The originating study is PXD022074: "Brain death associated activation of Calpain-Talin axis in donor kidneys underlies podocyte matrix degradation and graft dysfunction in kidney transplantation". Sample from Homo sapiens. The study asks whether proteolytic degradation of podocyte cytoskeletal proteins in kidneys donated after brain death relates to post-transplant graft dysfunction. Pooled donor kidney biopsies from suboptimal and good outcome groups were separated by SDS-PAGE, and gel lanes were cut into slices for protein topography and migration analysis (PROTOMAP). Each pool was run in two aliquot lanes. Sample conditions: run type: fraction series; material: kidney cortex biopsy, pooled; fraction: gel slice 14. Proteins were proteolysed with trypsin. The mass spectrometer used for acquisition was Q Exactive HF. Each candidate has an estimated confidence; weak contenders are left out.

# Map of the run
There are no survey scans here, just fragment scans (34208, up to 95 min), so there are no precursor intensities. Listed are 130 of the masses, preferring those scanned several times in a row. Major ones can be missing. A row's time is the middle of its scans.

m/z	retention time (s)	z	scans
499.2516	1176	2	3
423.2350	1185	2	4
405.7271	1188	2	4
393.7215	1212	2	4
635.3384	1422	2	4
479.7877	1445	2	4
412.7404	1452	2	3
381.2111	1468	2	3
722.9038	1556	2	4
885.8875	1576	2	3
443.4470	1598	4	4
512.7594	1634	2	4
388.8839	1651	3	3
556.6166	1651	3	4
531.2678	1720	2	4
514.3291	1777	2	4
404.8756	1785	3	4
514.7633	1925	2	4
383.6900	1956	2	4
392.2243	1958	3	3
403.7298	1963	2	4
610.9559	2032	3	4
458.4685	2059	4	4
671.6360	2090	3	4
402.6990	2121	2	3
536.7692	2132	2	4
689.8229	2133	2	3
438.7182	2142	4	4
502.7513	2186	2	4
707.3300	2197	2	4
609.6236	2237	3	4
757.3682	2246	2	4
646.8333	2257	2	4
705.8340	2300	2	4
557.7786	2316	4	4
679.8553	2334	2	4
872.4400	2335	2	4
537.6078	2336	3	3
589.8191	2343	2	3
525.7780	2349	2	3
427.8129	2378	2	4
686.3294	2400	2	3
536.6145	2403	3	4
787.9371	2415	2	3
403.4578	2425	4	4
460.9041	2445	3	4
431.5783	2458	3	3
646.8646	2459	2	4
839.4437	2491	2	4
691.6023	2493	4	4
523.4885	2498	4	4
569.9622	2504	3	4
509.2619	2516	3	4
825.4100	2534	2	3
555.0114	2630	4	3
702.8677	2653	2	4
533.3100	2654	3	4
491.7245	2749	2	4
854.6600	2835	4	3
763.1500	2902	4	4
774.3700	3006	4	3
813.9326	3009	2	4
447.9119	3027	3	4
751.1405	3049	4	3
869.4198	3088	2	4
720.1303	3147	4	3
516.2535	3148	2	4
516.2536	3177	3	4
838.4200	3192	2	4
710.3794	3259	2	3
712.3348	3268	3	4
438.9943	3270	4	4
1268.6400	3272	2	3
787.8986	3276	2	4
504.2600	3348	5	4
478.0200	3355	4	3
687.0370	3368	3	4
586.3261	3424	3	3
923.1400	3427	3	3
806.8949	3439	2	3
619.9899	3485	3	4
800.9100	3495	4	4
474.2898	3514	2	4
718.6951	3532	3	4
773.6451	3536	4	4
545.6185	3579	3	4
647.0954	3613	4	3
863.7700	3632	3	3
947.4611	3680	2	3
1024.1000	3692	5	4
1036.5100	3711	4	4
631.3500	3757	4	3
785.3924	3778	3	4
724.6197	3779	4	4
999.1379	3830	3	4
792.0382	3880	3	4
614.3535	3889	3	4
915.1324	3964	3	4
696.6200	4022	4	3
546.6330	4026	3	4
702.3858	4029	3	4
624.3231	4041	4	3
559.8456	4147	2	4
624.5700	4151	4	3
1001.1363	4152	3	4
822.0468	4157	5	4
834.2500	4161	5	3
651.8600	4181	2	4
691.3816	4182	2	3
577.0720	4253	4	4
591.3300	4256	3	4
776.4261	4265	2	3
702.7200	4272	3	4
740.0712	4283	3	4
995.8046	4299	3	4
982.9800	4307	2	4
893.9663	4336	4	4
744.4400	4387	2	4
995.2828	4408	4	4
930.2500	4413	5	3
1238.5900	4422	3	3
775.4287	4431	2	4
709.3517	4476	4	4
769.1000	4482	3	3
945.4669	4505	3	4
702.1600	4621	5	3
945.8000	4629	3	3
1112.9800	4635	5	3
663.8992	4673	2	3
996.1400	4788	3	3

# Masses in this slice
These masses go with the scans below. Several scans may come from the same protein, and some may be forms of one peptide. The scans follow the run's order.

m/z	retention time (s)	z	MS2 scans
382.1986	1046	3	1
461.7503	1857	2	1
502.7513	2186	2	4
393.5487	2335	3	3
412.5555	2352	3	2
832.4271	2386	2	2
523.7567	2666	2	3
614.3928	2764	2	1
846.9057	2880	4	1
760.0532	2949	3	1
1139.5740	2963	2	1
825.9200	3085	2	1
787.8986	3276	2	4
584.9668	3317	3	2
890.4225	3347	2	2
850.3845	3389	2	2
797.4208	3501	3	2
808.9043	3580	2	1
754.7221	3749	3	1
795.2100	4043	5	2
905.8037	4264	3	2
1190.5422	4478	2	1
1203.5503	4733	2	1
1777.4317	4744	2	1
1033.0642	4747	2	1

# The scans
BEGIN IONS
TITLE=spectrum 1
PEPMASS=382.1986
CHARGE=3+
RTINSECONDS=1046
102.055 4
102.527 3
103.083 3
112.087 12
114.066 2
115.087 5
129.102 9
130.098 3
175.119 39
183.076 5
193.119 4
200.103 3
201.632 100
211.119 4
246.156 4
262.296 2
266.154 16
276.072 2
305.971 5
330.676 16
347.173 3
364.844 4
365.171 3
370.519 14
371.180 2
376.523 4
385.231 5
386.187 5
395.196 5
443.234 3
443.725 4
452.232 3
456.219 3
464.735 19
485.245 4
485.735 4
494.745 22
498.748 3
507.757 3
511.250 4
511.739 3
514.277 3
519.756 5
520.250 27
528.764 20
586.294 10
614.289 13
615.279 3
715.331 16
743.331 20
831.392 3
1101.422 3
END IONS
Putative peptide: AQREEEARR, 90%
Identified fragments: imm. E 102.055, imm. R-NH3 112.087, y1 175.119, b2-NH3 183.076, y3-NH3^2+ 193.119, b2 200.103, y3^2+ 201.632, y4^2+ 266.154, y5^2+ 330.676, parent-NH3^3+ 376.523, y3-NH3 385.231, y6-H2O^2+ 386.187, y6^2+ 395.196, y7-NH3^2+ 464.735, b4 485.245, b8^2+ 485.735, y4-NH3 514.277, y8-NH3^2+ 528.764, a5 586.294, b5 614.289, b6 743.331

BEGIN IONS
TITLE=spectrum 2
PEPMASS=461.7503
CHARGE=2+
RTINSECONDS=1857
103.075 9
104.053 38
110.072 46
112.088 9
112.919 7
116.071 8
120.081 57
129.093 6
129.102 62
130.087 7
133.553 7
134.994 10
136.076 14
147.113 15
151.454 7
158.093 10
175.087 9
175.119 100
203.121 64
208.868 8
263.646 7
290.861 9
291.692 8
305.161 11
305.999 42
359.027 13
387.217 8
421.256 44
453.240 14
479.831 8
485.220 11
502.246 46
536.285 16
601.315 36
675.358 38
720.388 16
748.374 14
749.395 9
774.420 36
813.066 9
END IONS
Putative peptide: MVRDVFR, 95%
Source protein: 26S proteasome regulatory subunit 6B (PSMC4, P43686)
Identified fragments: imm. M 104.053, imm. R-NH3 112.088, imm. F 120.081, y1-NH3 158.093, y1 175.119, a2 203.121, y2-NH3 305.161, b3 387.217, y3 421.256, parent-NH3^2+ 453.240, b4-NH3 485.220, b4 502.246, y4 536.285, b5 601.315, y5-NH3 675.358, a6 720.388, b6 748.374, y6-NH3 774.420

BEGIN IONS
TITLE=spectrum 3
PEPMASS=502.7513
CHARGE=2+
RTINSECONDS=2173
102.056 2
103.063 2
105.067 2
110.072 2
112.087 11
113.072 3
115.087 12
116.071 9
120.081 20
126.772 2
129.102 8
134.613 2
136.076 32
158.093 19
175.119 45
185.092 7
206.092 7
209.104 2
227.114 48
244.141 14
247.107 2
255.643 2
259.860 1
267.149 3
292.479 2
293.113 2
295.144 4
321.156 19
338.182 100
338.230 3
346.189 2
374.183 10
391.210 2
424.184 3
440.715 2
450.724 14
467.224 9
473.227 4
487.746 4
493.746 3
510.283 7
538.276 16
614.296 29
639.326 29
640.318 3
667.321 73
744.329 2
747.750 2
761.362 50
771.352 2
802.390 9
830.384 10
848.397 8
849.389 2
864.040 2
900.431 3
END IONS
Putative peptide: SRFFEYR, 99%
Source protein: Glycine amidinotransferase, mitochondrial (GATM, P50440)
Identified fragments: imm. E 102.056, imm. R-NH3 112.087, imm. F 120.081, imm. Y 136.076, y1-NH3 158.093, y1 175.119, b2-NH3 227.114, b2 244.141, internal-FF-CO 267.149, internal-EY 293.113, internal-FF 295.144, y2-NH3 321.156, y2 338.182, b3-NH3 374.183, b3 391.210, internal-FFE 424.184, y6-NH3^2+ 450.724, y3 467.224, parent-H2O^2+ 493.746, a4 510.283, b4 538.276, y4 614.296, a5 639.326, b5 667.321, y5-NH3 744.329, y5 761.362, a6 802.390, b6 830.384, y6-NH3 900.431

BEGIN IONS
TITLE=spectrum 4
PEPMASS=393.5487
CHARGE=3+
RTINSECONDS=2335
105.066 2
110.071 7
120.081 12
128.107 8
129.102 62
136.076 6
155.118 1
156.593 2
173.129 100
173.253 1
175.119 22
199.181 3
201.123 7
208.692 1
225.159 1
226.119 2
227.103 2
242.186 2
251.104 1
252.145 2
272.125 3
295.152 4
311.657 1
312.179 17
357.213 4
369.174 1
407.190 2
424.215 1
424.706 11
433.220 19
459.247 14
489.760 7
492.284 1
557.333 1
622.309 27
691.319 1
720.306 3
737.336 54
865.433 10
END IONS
Putative peptide: SIIKDYFHR, 99%
Source protein: Glycine amidinotransferase, mitochondrial (GATM, P50440)
Identified fragments: imm. H 110.071, imm. F 120.081, imm. Y 136.076, y2^2+ 156.593, a2 173.129, y1 175.119, b2 201.123, internal-IK 242.186, y2-NH3 295.152, y4^2+ 311.657, y2 312.179, internal-IKD 357.213, y5^2+ 369.174, internal-KDY 407.190, y6-H2O^2+ 424.215, y6-NH3^2+ 424.706, y6^2+ 433.220, y3 459.247, y7^2+ 489.760, b5 557.333, y4 622.309, y5-NH3 720.306, y5 737.336, y6 865.433

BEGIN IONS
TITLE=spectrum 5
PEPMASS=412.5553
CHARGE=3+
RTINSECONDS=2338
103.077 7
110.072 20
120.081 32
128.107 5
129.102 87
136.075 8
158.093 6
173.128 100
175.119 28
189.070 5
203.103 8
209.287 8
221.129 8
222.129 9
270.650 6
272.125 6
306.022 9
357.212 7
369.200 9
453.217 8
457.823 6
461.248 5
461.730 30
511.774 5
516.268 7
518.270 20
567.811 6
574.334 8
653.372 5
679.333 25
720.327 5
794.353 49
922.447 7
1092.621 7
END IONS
Relative to scan 4, this peptide measures about 57.02 Da heavier. Recurring here: scan 4's y1. Shifted by that mass: that scan's y2 to 369.200, y3 to 516.268, y4 to 679.333, y5 to 794.353, y6 to 922.447.
Putative peptide: SIIKDYFH[+57.0215]R, 90%
Source protein: Glycine amidinotransferase, mitochondrial (GATM, P50440)
Identified fragments: imm. H 110.072, imm. F 120.081, imm. Y 136.075, y1-NH3 158.093, a2 173.128, y1 175.119, internal-IKD 357.212, y2 369.200, y6-NH3^2+ 453.217, y6^2+ 461.730, y3 516.268, y7^2+ 518.270, y4 679.333, y5 794.353, y6 922.447

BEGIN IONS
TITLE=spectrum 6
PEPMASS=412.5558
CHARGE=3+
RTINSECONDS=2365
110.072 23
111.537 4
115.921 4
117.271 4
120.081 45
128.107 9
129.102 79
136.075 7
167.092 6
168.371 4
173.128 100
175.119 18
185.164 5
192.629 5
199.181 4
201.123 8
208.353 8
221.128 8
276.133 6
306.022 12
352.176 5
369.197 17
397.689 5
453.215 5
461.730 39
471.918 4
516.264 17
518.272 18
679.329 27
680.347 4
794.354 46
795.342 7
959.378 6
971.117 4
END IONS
Same precursor as scan 5 and at about the same time. Shared peaks include that scan's y1, y2, y3, y4, y5, y6^2+ and y7^2+.
Putative peptide: SIIKDYFH[+57.0215]R, 90%
Source protein: Glycine amidinotransferase, mitochondrial (GATM, P50440)
Identified fragments: imm. H 110.072, imm. F 120.081, imm. Y 136.075, a2 173.128, y1 175.119, b2 201.123, y2-NH3 352.176, y2 369.197, y6-NH3^2+ 453.215, y6^2+ 461.730, y3 516.264, y7^2+ 518.272, y4 679.329, y5 794.354

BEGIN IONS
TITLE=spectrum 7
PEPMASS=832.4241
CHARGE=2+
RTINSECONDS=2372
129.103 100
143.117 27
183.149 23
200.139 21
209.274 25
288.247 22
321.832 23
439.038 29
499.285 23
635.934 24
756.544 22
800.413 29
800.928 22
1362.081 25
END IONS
Putative peptide: KAVAEIEEM[+15.9949]C[+57.0215]NILK, 60%
Source protein: Glycine amidinotransferase, mitochondrial (GATM, P50440), if the peptide is right
Identified fragments: y1-H2O 129.103, b2 200.139, b5 499.285

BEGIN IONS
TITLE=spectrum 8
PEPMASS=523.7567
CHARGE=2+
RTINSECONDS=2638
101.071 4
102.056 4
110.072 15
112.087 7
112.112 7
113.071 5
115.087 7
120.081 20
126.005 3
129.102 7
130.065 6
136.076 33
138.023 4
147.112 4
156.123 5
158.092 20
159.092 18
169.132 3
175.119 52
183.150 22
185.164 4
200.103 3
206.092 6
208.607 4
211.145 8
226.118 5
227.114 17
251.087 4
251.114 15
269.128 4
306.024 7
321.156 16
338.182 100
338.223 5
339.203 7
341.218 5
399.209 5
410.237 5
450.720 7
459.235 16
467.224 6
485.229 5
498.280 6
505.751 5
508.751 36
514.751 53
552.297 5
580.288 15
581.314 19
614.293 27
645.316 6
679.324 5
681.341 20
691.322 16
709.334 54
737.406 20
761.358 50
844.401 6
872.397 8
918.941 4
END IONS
Compared with scan 3, the neutral mass is about 42.01 Da heavier. The peaks in common include that scan's y1, y2, y3, y4 and y5. Moved by the same mass: that scan's b4 to 580.288, b5 to 709.334, b6 to 872.397.
Putative peptide: [+42.0106]-SRFFEYR, 90%
Source protein: Glycine amidinotransferase, mitochondrial (GATM, P50440)
Identified fragments: a1 102.056, imm. R-NH3 112.087, imm. F 120.081, imm. Y 136.076, y1-NH3 158.092, y1 175.119, b2-NH3 269.128, y2-NH3 321.156, y2 338.182, y6-NH3^2+ 450.720, y6^2+ 459.235, y3 467.224, parent-H2O^2+ 514.751, a4 552.297, b4 580.288, y4 614.293, b5-H2O 691.322, b5 709.334, y5 761.358, a6 844.401, b6 872.397

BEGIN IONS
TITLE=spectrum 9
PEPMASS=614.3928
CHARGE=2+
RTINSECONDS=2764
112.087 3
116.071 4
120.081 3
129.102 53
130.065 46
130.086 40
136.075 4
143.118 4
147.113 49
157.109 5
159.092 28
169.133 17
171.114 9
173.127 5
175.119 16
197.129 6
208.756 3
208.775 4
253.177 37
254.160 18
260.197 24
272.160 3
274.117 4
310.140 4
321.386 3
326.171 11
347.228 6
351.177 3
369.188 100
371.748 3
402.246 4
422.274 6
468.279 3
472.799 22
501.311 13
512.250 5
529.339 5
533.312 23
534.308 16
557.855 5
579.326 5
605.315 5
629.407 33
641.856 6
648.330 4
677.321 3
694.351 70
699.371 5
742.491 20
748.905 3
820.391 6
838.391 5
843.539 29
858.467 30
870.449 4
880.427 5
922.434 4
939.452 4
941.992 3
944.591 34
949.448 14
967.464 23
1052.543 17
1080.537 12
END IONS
Putative peptide: LGITTIKVNIR, 99%
Source protein: Glycine amidinotransferase, mitochondrial (GATM, P50440)
Identified fragments: imm. R-NH3 112.087, a2 143.118, y1-H2O 157.109, b2 171.114, y1 175.119, internal-GIT 272.160, y6^2+ 371.748, y3 402.246, y7^2+ 422.274, b5-H2O 468.279, y8^2+ 472.799, y4 501.311, y9^2+ 529.339, y10^2+ 557.855, y5 629.407, y6 742.491, y7 843.539, y8 944.591
Another precursor seems to contribute: RPDPIDWSLK, charge 2, m/z 613.83; its peaks: y1 147.113, b2 254.160, y2 260.197, y3 347.228, b3 369.188, b5 579.326, y5 648.330, b6 694.351, y7 858.467, b7 880.427, b8 967.464

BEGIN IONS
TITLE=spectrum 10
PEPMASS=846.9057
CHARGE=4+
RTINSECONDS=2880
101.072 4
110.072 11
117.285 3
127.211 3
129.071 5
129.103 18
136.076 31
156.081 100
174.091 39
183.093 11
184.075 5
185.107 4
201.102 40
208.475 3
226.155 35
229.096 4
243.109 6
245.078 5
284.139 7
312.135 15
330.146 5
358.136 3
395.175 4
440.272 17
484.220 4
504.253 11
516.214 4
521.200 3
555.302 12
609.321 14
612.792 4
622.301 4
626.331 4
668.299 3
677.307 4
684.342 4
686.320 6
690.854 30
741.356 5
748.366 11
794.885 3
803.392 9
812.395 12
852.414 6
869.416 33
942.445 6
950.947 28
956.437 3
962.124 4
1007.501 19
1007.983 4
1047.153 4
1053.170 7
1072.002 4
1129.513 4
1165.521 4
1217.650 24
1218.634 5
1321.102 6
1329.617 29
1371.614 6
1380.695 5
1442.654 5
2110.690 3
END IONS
Putative peptide: [+42.0106]-WTTAPKPTMADELYNQDYPIHSVEDRHK, 90%
Source protein: Glycine amidinotransferase, mitochondrial (GATM, P50440)
Identified fragments: imm. Q 101.072, imm. H 110.072, y1-H2O 129.103, imm. Y 136.076, a1 201.102, internal-PK 226.155, b1 229.096, internal-NQ 243.109, internal-DE 245.078, b2-H2O 312.135, b2 330.146, internal-NQD 358.136, y3 440.272, b4-H2O 484.220, y8^2+ 504.253, internal-PTMAD 516.214, internal-YNQD 521.200, y4 555.302, y10^2+ 609.321, b11-H2O^2+ 612.792, internal-PKPTMA 626.331, b12-H2O^2+ 677.307, y5 684.342, b12^2+ 686.320, y11^2+ 690.854, y12^2+ 748.366, y13-H2O^2+ 803.392, y13^2+ 812.395, y14^2+ 869.416, y15-NH3^2+ 942.445, y15^2+ 950.947, y8 1007.501, y17^2+ 1072.002, y18^2+ 1129.513, y10 1217.650, y22-NH3^2+ 1321.102, y22^2+ 1329.617, b12 1371.614, y11 1380.695

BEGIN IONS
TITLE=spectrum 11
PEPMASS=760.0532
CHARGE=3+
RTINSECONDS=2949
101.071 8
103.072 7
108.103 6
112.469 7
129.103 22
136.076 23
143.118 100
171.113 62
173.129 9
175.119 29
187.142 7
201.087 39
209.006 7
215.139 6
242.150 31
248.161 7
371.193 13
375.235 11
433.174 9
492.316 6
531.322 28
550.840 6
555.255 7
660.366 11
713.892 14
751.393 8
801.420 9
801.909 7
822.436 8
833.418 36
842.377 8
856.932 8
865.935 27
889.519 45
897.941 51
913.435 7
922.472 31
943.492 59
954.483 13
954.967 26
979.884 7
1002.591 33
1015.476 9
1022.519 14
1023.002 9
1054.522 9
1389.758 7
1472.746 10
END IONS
Putative peptide: AVAEIEEM[+15.9949]C[+57.0215]NILKTEGVTVR, 99%
Source protein: Glycine amidinotransferase, mitochondrial (GATM, P50440)
Identified fragments: a2 143.118, b2 171.113, y1 175.119, internal-AE 201.087, b3 242.150, b4 371.193, y3 375.235, y5 531.322, y6 660.366, y14-CH4SO^2+ 801.420, y14^2+ 833.418, y15-CH4SO^2+ 865.935, y8 889.519, y15^2+ 897.941, y16^2+ 954.483, y9 1002.591, y18-CH4SO^2+ 1022.519, y18^2+ 1054.522, y12 1389.758

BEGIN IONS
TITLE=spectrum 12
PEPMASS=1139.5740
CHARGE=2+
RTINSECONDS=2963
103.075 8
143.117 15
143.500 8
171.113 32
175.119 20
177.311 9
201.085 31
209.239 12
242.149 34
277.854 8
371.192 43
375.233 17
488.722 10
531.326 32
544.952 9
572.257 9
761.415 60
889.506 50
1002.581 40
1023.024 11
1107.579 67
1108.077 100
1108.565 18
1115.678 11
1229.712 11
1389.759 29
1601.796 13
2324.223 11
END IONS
Same neutral mass as scan 11, in a different charge state and at about the same time. Shared peaks include scan 11's b3, b4, y1, y3, y5, y8, y9 and y12.
Putative peptide: AVAEIEEM[+15.9949]C[+57.0215]NILKTEGVTVR, 99%
Source protein: Glycine amidinotransferase, mitochondrial (GATM, P50440)
Identified fragments: a2 143.117, b2 171.113, y1 175.119, internal-AE 201.085, b3 242.149, b4 371.192, y3 375.233, y5 531.326, y7 761.415, y8 889.506, y9 1002.581, parent-CH4SO^2+ 1107.579, parent-CH4SO^2+ isotope 1108.077, y10 1115.678, y11 1229.712, y12 1389.759

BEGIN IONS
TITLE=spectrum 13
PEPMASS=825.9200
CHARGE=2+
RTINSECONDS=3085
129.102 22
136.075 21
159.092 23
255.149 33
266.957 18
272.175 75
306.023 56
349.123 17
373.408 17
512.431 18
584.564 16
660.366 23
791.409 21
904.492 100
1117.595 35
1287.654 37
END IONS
Putative peptide: WLSM[+15.9949]NVLMLDEKR, 90%
Source protein: Glycine amidinotransferase, mitochondrial (GATM, P50440)
Identified fragments: imm. W 159.092, a2 272.175, y5 660.366, y6 791.409, y7 904.492, y9 1117.595

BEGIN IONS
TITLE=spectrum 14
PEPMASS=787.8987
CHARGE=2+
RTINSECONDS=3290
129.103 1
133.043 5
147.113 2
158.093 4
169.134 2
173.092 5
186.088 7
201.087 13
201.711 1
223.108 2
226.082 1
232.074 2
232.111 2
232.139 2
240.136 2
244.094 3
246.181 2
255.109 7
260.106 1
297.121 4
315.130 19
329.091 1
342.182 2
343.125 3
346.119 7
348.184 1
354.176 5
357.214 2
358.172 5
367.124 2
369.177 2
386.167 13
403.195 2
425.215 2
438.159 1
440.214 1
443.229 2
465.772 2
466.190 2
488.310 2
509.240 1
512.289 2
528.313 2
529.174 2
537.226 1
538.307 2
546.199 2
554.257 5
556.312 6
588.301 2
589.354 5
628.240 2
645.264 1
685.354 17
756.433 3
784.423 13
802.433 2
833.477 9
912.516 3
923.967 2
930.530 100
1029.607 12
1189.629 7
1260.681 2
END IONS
Putative peptide: AENAC[+57.0215]VPPFTIEVK, 99%
Source protein: Glycine amidinotransferase, mitochondrial (GATM, P50440)
Identified fragments: y1-H2O 129.103, imm. C(cam) 133.043, y1 147.113, internal-NA-CO 158.093, a2 173.092, internal-NA 186.088, b2 201.087, internal-EN-H2O 226.082, internal-AC[+57.0215] 232.074, internal-C[+57.0215]V-CO 232.111, internal-EN 244.094, y2 246.181, internal-C[+57.0215]V 260.106, b3-H2O 297.121, b3 315.130, internal-PPF 342.182, internal-NAC[+57.0215] 346.119, y3-H2O 357.214, a4 358.172, b4 386.167, internal-PPFT 443.229, y8^2+ 465.772, y4 488.310, b5-NH3 529.174, b5 546.199, internal-PPFTI 556.312, internal-PFTIE 588.301, y5 589.354, b6-NH3 628.240, b6 645.264, internal-PPFTIE 685.354, y7 833.477, y8-H2O 912.516, y8 930.530, y9 1029.607, y10 1189.629, y11 1260.681

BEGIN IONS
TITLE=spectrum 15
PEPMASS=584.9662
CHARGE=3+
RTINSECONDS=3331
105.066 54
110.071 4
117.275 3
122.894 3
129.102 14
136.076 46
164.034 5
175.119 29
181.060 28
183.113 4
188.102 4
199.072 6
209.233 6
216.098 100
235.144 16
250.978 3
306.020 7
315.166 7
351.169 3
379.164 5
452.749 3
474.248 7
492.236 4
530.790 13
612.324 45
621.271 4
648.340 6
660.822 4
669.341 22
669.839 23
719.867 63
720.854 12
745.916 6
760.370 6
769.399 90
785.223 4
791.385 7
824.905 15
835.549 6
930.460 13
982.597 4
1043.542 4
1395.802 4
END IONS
Putative peptide: SQVTNYLGIEWMRR, 99%
Source protein: Glycine amidinotransferase, mitochondrial (GATM, P50440)
Identified fragments: imm. Y 136.076, y1 175.119, a2 188.102, b2-NH3 199.072, b2 216.098, b3 315.166, internal-TNY 379.164, y7^2+ 474.248, y8^2+ 530.790, y9^2+ 612.324, y4 648.340, y10^2+ 669.341, y10^2+ isotope 669.839, y11^2+ 719.867, y12^2+ 769.399, y7-NH3 930.460, y8-NH3 1043.542

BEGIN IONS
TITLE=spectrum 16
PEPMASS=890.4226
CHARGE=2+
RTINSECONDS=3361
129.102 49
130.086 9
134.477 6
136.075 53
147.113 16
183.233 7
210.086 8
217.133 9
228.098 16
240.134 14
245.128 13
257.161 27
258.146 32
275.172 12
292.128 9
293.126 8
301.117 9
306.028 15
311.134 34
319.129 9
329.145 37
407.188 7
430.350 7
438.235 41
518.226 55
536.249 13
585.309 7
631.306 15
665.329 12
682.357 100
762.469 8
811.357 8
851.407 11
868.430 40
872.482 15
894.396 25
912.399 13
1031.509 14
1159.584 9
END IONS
Putative peptide: [+42.0106]-ANTYEKYWPFYQK, 90%
Source protein: Glycine amidinotransferase, mitochondrial (GATM, P50440)
Identified fragments: y1-H2O 129.102, y1-NH3 130.086, imm. Y 136.075, y1 147.113, b2-H2O 210.086, internal-PF-CO 217.133, b2 228.098, internal-PF 245.128, y2-H2O 257.161, y2-NH3 258.146, y2 275.172, internal-YQ 292.128, b3-H2O 311.134, b3 329.145, y3 438.235, internal-PFYQ 536.249, y4 585.309, y5-NH3 665.329, y5 682.357, y6-NH3 851.407, y6 868.430, b7-H2O 894.396, b7 912.399, y7 1031.509, y8 1159.584

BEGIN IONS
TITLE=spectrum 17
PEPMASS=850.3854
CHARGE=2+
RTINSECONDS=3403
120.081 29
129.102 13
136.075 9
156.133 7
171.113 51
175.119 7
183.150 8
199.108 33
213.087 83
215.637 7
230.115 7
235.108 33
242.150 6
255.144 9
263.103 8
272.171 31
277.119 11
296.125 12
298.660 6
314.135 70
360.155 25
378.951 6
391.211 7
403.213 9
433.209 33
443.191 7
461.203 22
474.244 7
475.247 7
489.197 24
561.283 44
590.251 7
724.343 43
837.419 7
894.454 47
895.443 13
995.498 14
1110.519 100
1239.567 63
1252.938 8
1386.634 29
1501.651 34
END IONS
Putative peptide: TPDFES[+27.9949]TGLYSAMPR, 90%
Source protein: Glycine amidinotransferase, mitochondrial (GATM, P50440)
Identified fragments: imm. F 120.081, imm. Y 136.075, a2 171.113, y1 175.119, b2 199.108, internal-PD 213.087, internal-DF-CO 235.108, y2-NH3 255.144, internal-DF 263.103, y2 272.171, internal-FE 277.119, b3-H2O 296.125, b3 314.135, internal-PDF 360.155, y3 403.213, a4 433.209, b4-H2O 443.191, b4 461.203, y4 474.244, internal-PDFE 489.197, y5 561.283, b5 590.251, y6 724.343, y7 837.419, y8 894.454, y9 995.498, y10 1110.519, y11 1239.567, y12 1386.634, y13 1501.651

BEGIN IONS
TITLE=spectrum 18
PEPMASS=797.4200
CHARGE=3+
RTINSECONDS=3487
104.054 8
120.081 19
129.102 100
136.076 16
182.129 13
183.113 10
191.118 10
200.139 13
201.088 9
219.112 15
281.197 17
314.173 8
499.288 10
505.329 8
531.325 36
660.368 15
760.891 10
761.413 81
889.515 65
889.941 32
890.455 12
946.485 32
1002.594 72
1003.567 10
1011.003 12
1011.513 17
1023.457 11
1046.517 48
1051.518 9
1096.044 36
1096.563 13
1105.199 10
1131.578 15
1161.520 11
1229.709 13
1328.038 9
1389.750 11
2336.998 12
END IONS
Relative to scan 11, the neutral mass is about 112.10 Da heavier. The peaks in common include that scan's y5, y6, y8, y9 and y12.
Putative peptide: KAVAEIEEMC[+57.0215]NILKTEGVTVR, 99%
Source protein: Glycine amidinotransferase, mitochondrial (GATM, P50440)
Identified fragments: imm. M 104.054, b2-H2O 182.129, b2-NH3 183.113, b2 200.139, internal-AE 201.088, b3-H2O 281.197, internal-AEI 314.173, b5 499.288, y5 531.325, y6 660.368, y13^2+ 760.891, y7 761.413, y8 889.515, y15^2+ 889.941, y16^2+ 946.485, y9 1002.594, y17^2+ 1011.003, y17^2+ isotope 1011.513, y18^2+ 1046.517, y19^2+ 1096.044, y20^2+ 1131.578, b10 1161.520, y11 1229.709, y12 1389.750

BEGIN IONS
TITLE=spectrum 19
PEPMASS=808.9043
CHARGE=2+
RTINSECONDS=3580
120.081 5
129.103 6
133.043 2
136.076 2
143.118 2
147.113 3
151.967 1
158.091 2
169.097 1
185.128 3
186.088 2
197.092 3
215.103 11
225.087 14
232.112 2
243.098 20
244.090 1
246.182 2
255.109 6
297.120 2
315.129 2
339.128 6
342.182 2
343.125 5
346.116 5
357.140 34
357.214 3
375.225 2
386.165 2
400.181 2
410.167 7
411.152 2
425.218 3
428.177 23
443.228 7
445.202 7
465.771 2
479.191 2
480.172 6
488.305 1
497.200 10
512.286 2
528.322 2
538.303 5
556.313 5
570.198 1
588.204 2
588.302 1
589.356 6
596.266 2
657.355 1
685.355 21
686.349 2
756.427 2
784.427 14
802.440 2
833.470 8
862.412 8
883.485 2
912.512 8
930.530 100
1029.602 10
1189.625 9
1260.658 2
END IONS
Relative to scan 14, the neutral mass is about 42.01 Da heavier. The peaks in common include that scan's y4, y5, y7, y8, y8^2+, y9, y10 and y11. Shifted by that mass: that scan's b2 to 243.098, b3 to 357.140, b4 to 428.177, b5 to 588.204.
Putative peptide: [+42.0106]-AENAC[+57.0215]VPPFTIEVK, 75%
Source protein: Glycine amidinotransferase, mitochondrial (GATM, P50440), if the peptide is right
Identified fragments: imm. F 120.081, y1-H2O 129.103, imm. C(cam) 133.043, y1 147.113, internal-NA-CO 158.091, internal-NA 186.088, a2 215.103, b2-H2O 225.087, b2 243.098, internal-EN 244.090, y2 246.182, internal-ENA-H2O 297.120, internal-ENA 315.129, b3-H2O 339.128, internal-PPF 342.182, internal-NAC[+57.0215] 346.116, b3 357.140, y3-H2O 357.214, y3 375.225, a4 400.181, b4-H2O 410.167, b4-NH3 411.152, b4 428.177, internal-PPFT 443.228, y8^2+ 465.771, y4 488.305, internal-PPFTI 556.313, b5-H2O 570.198, b5 588.204, internal-PFTIE 588.302, y5 589.356, internal-PPFTIE 685.355, y7 833.470, y8-H2O 912.512, y8 930.530, y9 1029.602, y10 1189.625, y11 1260.658

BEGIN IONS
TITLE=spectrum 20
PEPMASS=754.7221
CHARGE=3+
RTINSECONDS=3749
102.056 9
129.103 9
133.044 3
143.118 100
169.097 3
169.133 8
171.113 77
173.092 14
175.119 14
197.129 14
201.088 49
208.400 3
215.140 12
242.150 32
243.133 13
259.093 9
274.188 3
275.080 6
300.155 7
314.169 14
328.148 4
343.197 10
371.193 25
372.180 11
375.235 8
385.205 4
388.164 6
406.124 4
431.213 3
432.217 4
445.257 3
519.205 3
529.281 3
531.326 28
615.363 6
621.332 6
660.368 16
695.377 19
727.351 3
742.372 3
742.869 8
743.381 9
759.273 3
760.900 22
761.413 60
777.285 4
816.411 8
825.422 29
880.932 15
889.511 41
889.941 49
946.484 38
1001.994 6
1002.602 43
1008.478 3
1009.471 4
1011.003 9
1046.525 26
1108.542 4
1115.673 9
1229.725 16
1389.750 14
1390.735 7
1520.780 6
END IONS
Compared with scan 12, this peptide measures about 15.99 Da lighter. The peaks in common include scan 12's y3, y5, y7, y8, y9, y10, y11 and y12.
Putative peptide: AVAEIEEMC[+57.0215]NILKTEGVTVR, 99%
Source protein: Glycine amidinotransferase, mitochondrial (GATM, P50440)
Identified fragments: imm. E 102.056, imm. C(cam) 133.044, a2 143.118, b2 171.113, internal-AE-CO 173.092, y1 175.119, internal-AE 201.088, internal-EI-CO 215.140, b3 242.150, internal-EI 243.133, internal-EE 259.093, y2 274.188, internal-C[+57.0215]N 275.080, internal-VAE 300.155, internal-AEI 314.169, a4 343.197, b4 371.193, y3 375.235, internal-C[+57.0215]NI 388.164, internal-MC[+57.0215]N 406.124, y8^2+ 445.257, internal-MC[+57.0215]NI 519.205, y5 531.326, y11^2+ 615.363, y6 660.368, y12^2+ 695.377, y13^2+ 760.900, y7 761.413, y14-H2O^2+ 816.411, y14^2+ 825.422, y15-H2O^2+ 880.932, y8 889.511, y15^2+ 889.941, y16^2+ 946.484, y17-H2O^2+ 1001.994, y9 1002.602, y17^2+ 1011.003, y18^2+ 1046.525, y10 1115.673, y11 1229.725, y12 1389.750, y13 1520.780

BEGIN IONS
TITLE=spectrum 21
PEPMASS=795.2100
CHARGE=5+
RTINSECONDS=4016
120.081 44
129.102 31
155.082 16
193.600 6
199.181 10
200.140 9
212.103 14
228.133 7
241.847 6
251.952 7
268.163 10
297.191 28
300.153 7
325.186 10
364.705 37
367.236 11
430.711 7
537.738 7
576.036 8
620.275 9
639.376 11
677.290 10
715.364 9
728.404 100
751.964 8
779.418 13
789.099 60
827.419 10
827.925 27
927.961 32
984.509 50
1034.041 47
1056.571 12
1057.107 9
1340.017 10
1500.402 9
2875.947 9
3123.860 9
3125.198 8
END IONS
Putative peptide: DPNPMHIDATFNIIGPGIVLSNPDRPC[+57.0215]HQIDLFKK as its M+2 isotope, 50%; DPNPMHIDATFN[+0.9840]IIGPGIVLSNPDRPC[+57.0215]HQIDLFKK as its M+1 isotope, 5%
The extra dalton could be deamidation or an isotope peak.
Source protein: Glycine amidinotransferase, mitochondrial (GATM, P50440), if the peptide is right
Identified fragments under the best match: imm. F 120.081, y1-H2O 129.102, internal-GPG 212.103, internal-IGP 268.163, internal-IDA 300.153, internal-IGPG 325.186, b10-H2O^2+ 537.738, b11^2+ 620.275, b12^2+ 677.290, y13^2+ 827.419, y13^2+ isotope 827.925, y15^2+ 927.961, y16^2+ 984.509, y17^2+ 1034.041

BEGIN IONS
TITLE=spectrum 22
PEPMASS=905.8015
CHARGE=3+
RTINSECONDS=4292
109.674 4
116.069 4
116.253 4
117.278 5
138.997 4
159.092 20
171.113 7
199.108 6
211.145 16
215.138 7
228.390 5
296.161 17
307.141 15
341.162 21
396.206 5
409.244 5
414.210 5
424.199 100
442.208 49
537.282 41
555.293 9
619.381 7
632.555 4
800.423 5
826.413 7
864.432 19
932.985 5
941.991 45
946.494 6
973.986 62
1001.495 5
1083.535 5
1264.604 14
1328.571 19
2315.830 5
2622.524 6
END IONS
Putative peptide: [+26.0157]-AGWTIITPPTPIIPDDHPLWM[+15.9949]SSK, 35%
Source protein: Glycine amidinotransferase, mitochondrial (GATM, P50440), if the peptide is right
Identified fragments: imm. W 159.092, internal-TP-CO 171.113, internal-TP 199.108, internal-PI 211.145, internal-TI 215.138, internal-TPP 296.161, b3 341.162, internal-ITPP 409.244, b4-H2O 424.199, b4 442.208, b5-H2O 537.282, b5 555.293, internal-PPTPII 619.381, y14^2+ 826.413, y7 864.432, y17-CH4SO^2+ 941.991, y17^2+ 973.986, y8 1001.495, y11-CH4SO 1264.604

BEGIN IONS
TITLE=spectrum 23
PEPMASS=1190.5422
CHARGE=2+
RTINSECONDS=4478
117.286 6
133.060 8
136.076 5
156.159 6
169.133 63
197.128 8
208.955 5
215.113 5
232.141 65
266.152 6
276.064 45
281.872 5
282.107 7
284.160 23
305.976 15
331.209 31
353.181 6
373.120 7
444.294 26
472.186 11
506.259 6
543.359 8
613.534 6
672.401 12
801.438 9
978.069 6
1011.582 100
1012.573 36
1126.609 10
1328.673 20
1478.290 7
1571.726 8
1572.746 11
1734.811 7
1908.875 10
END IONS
Putative peptide: DC[+57.0215]PVSSYNEW[+15.9949]DPLEEVIVGR, 90%
Source protein: Glycine amidinotransferase, mitochondrial (GATM, P50440)
Identified fragments: imm. Y 136.076, internal-PV-CO 169.133, internal-PV 197.128, y2-NH3 215.113, y2 232.141, internal-PVS-H2O 266.152, b2 276.064, internal-PVS 284.160, y3 331.209, b3 373.120, y4 444.294, b4 472.186, y5 543.359, y6 672.401, y7 801.438, y9 1011.582, y10 1126.609, y11 1328.673, y14 1734.811, y16 1908.875

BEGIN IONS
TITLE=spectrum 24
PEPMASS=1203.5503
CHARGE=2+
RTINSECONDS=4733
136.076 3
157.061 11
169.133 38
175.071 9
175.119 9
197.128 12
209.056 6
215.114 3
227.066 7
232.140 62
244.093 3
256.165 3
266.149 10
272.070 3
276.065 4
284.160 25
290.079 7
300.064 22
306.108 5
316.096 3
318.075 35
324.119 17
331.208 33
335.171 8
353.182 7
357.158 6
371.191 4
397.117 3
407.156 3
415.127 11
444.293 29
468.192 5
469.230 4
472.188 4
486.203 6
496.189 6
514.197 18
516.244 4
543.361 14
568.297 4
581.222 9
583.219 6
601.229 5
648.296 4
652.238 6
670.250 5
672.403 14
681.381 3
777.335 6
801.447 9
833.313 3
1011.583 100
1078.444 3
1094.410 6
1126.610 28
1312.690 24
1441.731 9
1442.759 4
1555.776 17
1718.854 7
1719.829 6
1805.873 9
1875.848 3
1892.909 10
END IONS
Relative to scan 23, this peptide measures about 26.02 Da heavier. Shared peaks include that scan's y2, y3, y4, y5, y6, y7, y9 and y10.
Putative peptide: [+42.0106]-DC[+57.0215]PVSSYNEWDPLEEVIVGR, 80%
Source protein: Glycine amidinotransferase, mitochondrial (GATM, P50440), if the peptide is right
Identified fragments: imm. Y 136.076, internal-SS-H2O 157.061, internal-PV-CO 169.133, internal-SS 175.071, y1 175.119, internal-PV 197.128, y2-NH3 215.114, y2 232.140, internal-NE 244.093, internal-PVS-H2O 266.149, internal-PVS 284.160, a2 290.079, b2-H2O 300.064, b2 318.075, y3 331.208, internal-C[+57.0215]PV 357.158, internal-PVSS 371.191, b3-H2O 397.117, internal-YNE 407.156, b3 415.127, y4 444.293, internal-PLEE 469.230, a4 486.203, b4-H2O 496.189, b4 514.197, y5 543.361, internal-PLEEV 568.297, b5-H2O 583.219, b5 601.229, internal-PVSSYN 648.296, b6-H2O 670.250, y6 672.403, internal-PLEEVI 681.381, y7 801.447, b7-H2O 833.313, y9 1011.583, b9 1094.410, y10 1126.610, y11 1312.690, y12 1441.731, y13 1555.776, y14 1718.854, y15 1805.873, y16 1892.909

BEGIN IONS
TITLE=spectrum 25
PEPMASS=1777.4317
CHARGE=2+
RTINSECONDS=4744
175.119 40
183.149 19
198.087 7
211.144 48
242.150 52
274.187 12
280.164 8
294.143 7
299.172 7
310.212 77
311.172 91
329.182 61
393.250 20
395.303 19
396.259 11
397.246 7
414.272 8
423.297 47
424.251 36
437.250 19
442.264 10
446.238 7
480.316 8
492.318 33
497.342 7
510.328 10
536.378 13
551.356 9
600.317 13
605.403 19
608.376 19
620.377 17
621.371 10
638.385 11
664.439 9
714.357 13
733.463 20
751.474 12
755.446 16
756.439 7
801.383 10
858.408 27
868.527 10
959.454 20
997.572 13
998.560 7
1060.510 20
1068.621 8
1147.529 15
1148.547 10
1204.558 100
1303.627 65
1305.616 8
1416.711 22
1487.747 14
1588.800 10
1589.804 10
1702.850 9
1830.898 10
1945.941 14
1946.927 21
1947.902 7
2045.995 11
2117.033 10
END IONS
Putative peptide: IQSIPLVIGQFLEAVDQNTAIVGSTTGSNYYVR, 95%
Source protein: 26S proteasome regulatory subunit 6B (PSMC4, P43686)
Identified fragments: y1 175.119, internal-IP-CO 183.149, internal-IP 211.144, b2 242.150, y2 274.187, internal-IGQ 299.172, internal-PLV 310.212, b3-H2O 311.172, b3 329.182, a4 414.272, internal-IPLV 423.297, b4-H2O 424.251, y3 437.250, b4 442.264, internal-IGQF 446.238, internal-PLVIG 480.316, y4 600.317, internal-PLVIGQ 608.376, y5 714.357, b7-H2O 733.463, b7 751.474, y6 801.383, y7 858.408, y8 959.454, y9 1060.510, y10 1147.529, y11 1204.558, y12 1303.627, y13 1416.711, y14 1487.747, y15 1588.800, y15 isotope 1589.804, y16 1702.850, y17 1830.898, y18 1945.941

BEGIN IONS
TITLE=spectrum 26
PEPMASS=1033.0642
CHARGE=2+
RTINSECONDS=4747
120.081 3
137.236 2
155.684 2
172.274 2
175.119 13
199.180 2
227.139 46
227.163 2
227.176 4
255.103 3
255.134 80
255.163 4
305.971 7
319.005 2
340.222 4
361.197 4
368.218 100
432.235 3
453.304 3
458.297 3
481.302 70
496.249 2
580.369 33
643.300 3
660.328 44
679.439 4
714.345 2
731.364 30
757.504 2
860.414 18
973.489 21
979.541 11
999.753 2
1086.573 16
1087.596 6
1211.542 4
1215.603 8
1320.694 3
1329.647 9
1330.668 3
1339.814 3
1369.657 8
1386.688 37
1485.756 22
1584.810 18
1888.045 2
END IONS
Putative peptide: [+26.0157]-DILIVVGNEIIEAPMAWR, 85%
Source protein: Glycine amidinotransferase, mitochondrial (GATM, P50440)
Identified fragments: y1 175.119, internal-IL-CO 199.180, a2 227.139, internal-IL 227.176, b2 255.134, a3 340.222, y2 361.197, b3 368.218, y3 432.235, a4 453.304, b4 481.302, b5 580.369, y5-NH3 643.300, y5 660.328, b6 679.439, y6-NH3 714.345, y6 731.364, y7 860.414, y8 973.489, b9 979.541, y9 1086.573, y10 1215.603, y11 1329.647, y12-NH3 1369.657, y12 1386.688, y13 1485.756, y14 1584.810

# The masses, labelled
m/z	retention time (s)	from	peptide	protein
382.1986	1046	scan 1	AQREEEARR	-
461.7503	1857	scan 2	MVRDVFR	PSMC4
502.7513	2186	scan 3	SRFFEYR	GATM
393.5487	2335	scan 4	SIIKDYFHR	GATM
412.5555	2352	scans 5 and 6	SIIKDYFH[+57.0215]R	GATM
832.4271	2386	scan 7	KAVAEIEEM[+15.9949]C[+57.0215]NILK (uncertain)	GATM, if the peptide is right
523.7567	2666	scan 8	[+42.0106]-SRFFEYR	GATM
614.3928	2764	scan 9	LGITTIKVNIR	GATM
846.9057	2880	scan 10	[+42.0106]-WTTAPKPTMADELYNQDYPIHSVEDRHK	GATM
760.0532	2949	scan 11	AVAEIEEM[+15.9949]C[+57.0215]NILKTEGVTVR	GATM
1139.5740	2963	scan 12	AVAEIEEM[+15.9949]C[+57.0215]NILKTEGVTVR	GATM
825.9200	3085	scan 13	WLSM[+15.9949]NVLMLDEKR	GATM
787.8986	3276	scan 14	AENAC[+57.0215]VPPFTIEVK	GATM
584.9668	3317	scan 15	SQVTNYLGIEWMRR	GATM
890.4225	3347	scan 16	[+42.0106]-ANTYEKYWPFYQK	GATM
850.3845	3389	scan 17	TPDFES[+27.9949]TGLYSAMPR	GATM
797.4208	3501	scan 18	KAVAEIEEMC[+57.0215]NILKTEGVTVR	GATM
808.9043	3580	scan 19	[+42.0106]-AENAC[+57.0215]VPPFTIEVK (uncertain)	GATM, if the peptide is right
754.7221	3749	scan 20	AVAEIEEMC[+57.0215]NILKTEGVTVR	GATM
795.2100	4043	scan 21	DPNPMHIDATFNIIGPGIVLSNPDRPC[+57.0215]HQIDLFKK as its M+2 isotope (uncertain)	GATM, if the peptide is right
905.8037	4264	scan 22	[+26.0157]-AGWTIITPPTPIIPDDHPLWM[+15.9949]SSK (only a guess)	GATM, if the peptide is right
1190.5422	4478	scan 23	DC[+57.0215]PVSSYNEW[+15.9949]DPLEEVIVGR	GATM
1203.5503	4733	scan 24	[+42.0106]-DC[+57.0215]PVSSYNEWDPLEEVIVGR (uncertain)	GATM, if the peptide is right
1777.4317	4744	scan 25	IQSIPLVIGQFLEAVDQNTAIVGSTTGSNYYVR	PSMC4
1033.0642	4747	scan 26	[+26.0157]-DILIVVGNEIIEAPMAWR	GATM

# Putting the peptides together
- Scans 2 and 25: 2 peptides of 26S proteasome regulatory subunit 6B (PSMC4, P43686). These scans cover residues 82-114 and 246-252 of its 418 residues.
- Scans 3, 4, 5, 6, 8, 9, 10, 11, 12, 13, 14, 15, 16, 17, 18, 20, 23 and 26: 13 peptides of Glycine amidinotransferase, mitochondrial (GATM, P50440). These scans cover residues 63-109, 122-142, 155-194, 198-206, 210-237, 270-283, 357-369 and 386-396 of its 423 residues. Scans 7, 19, 21, 22 and 24 may belong here too.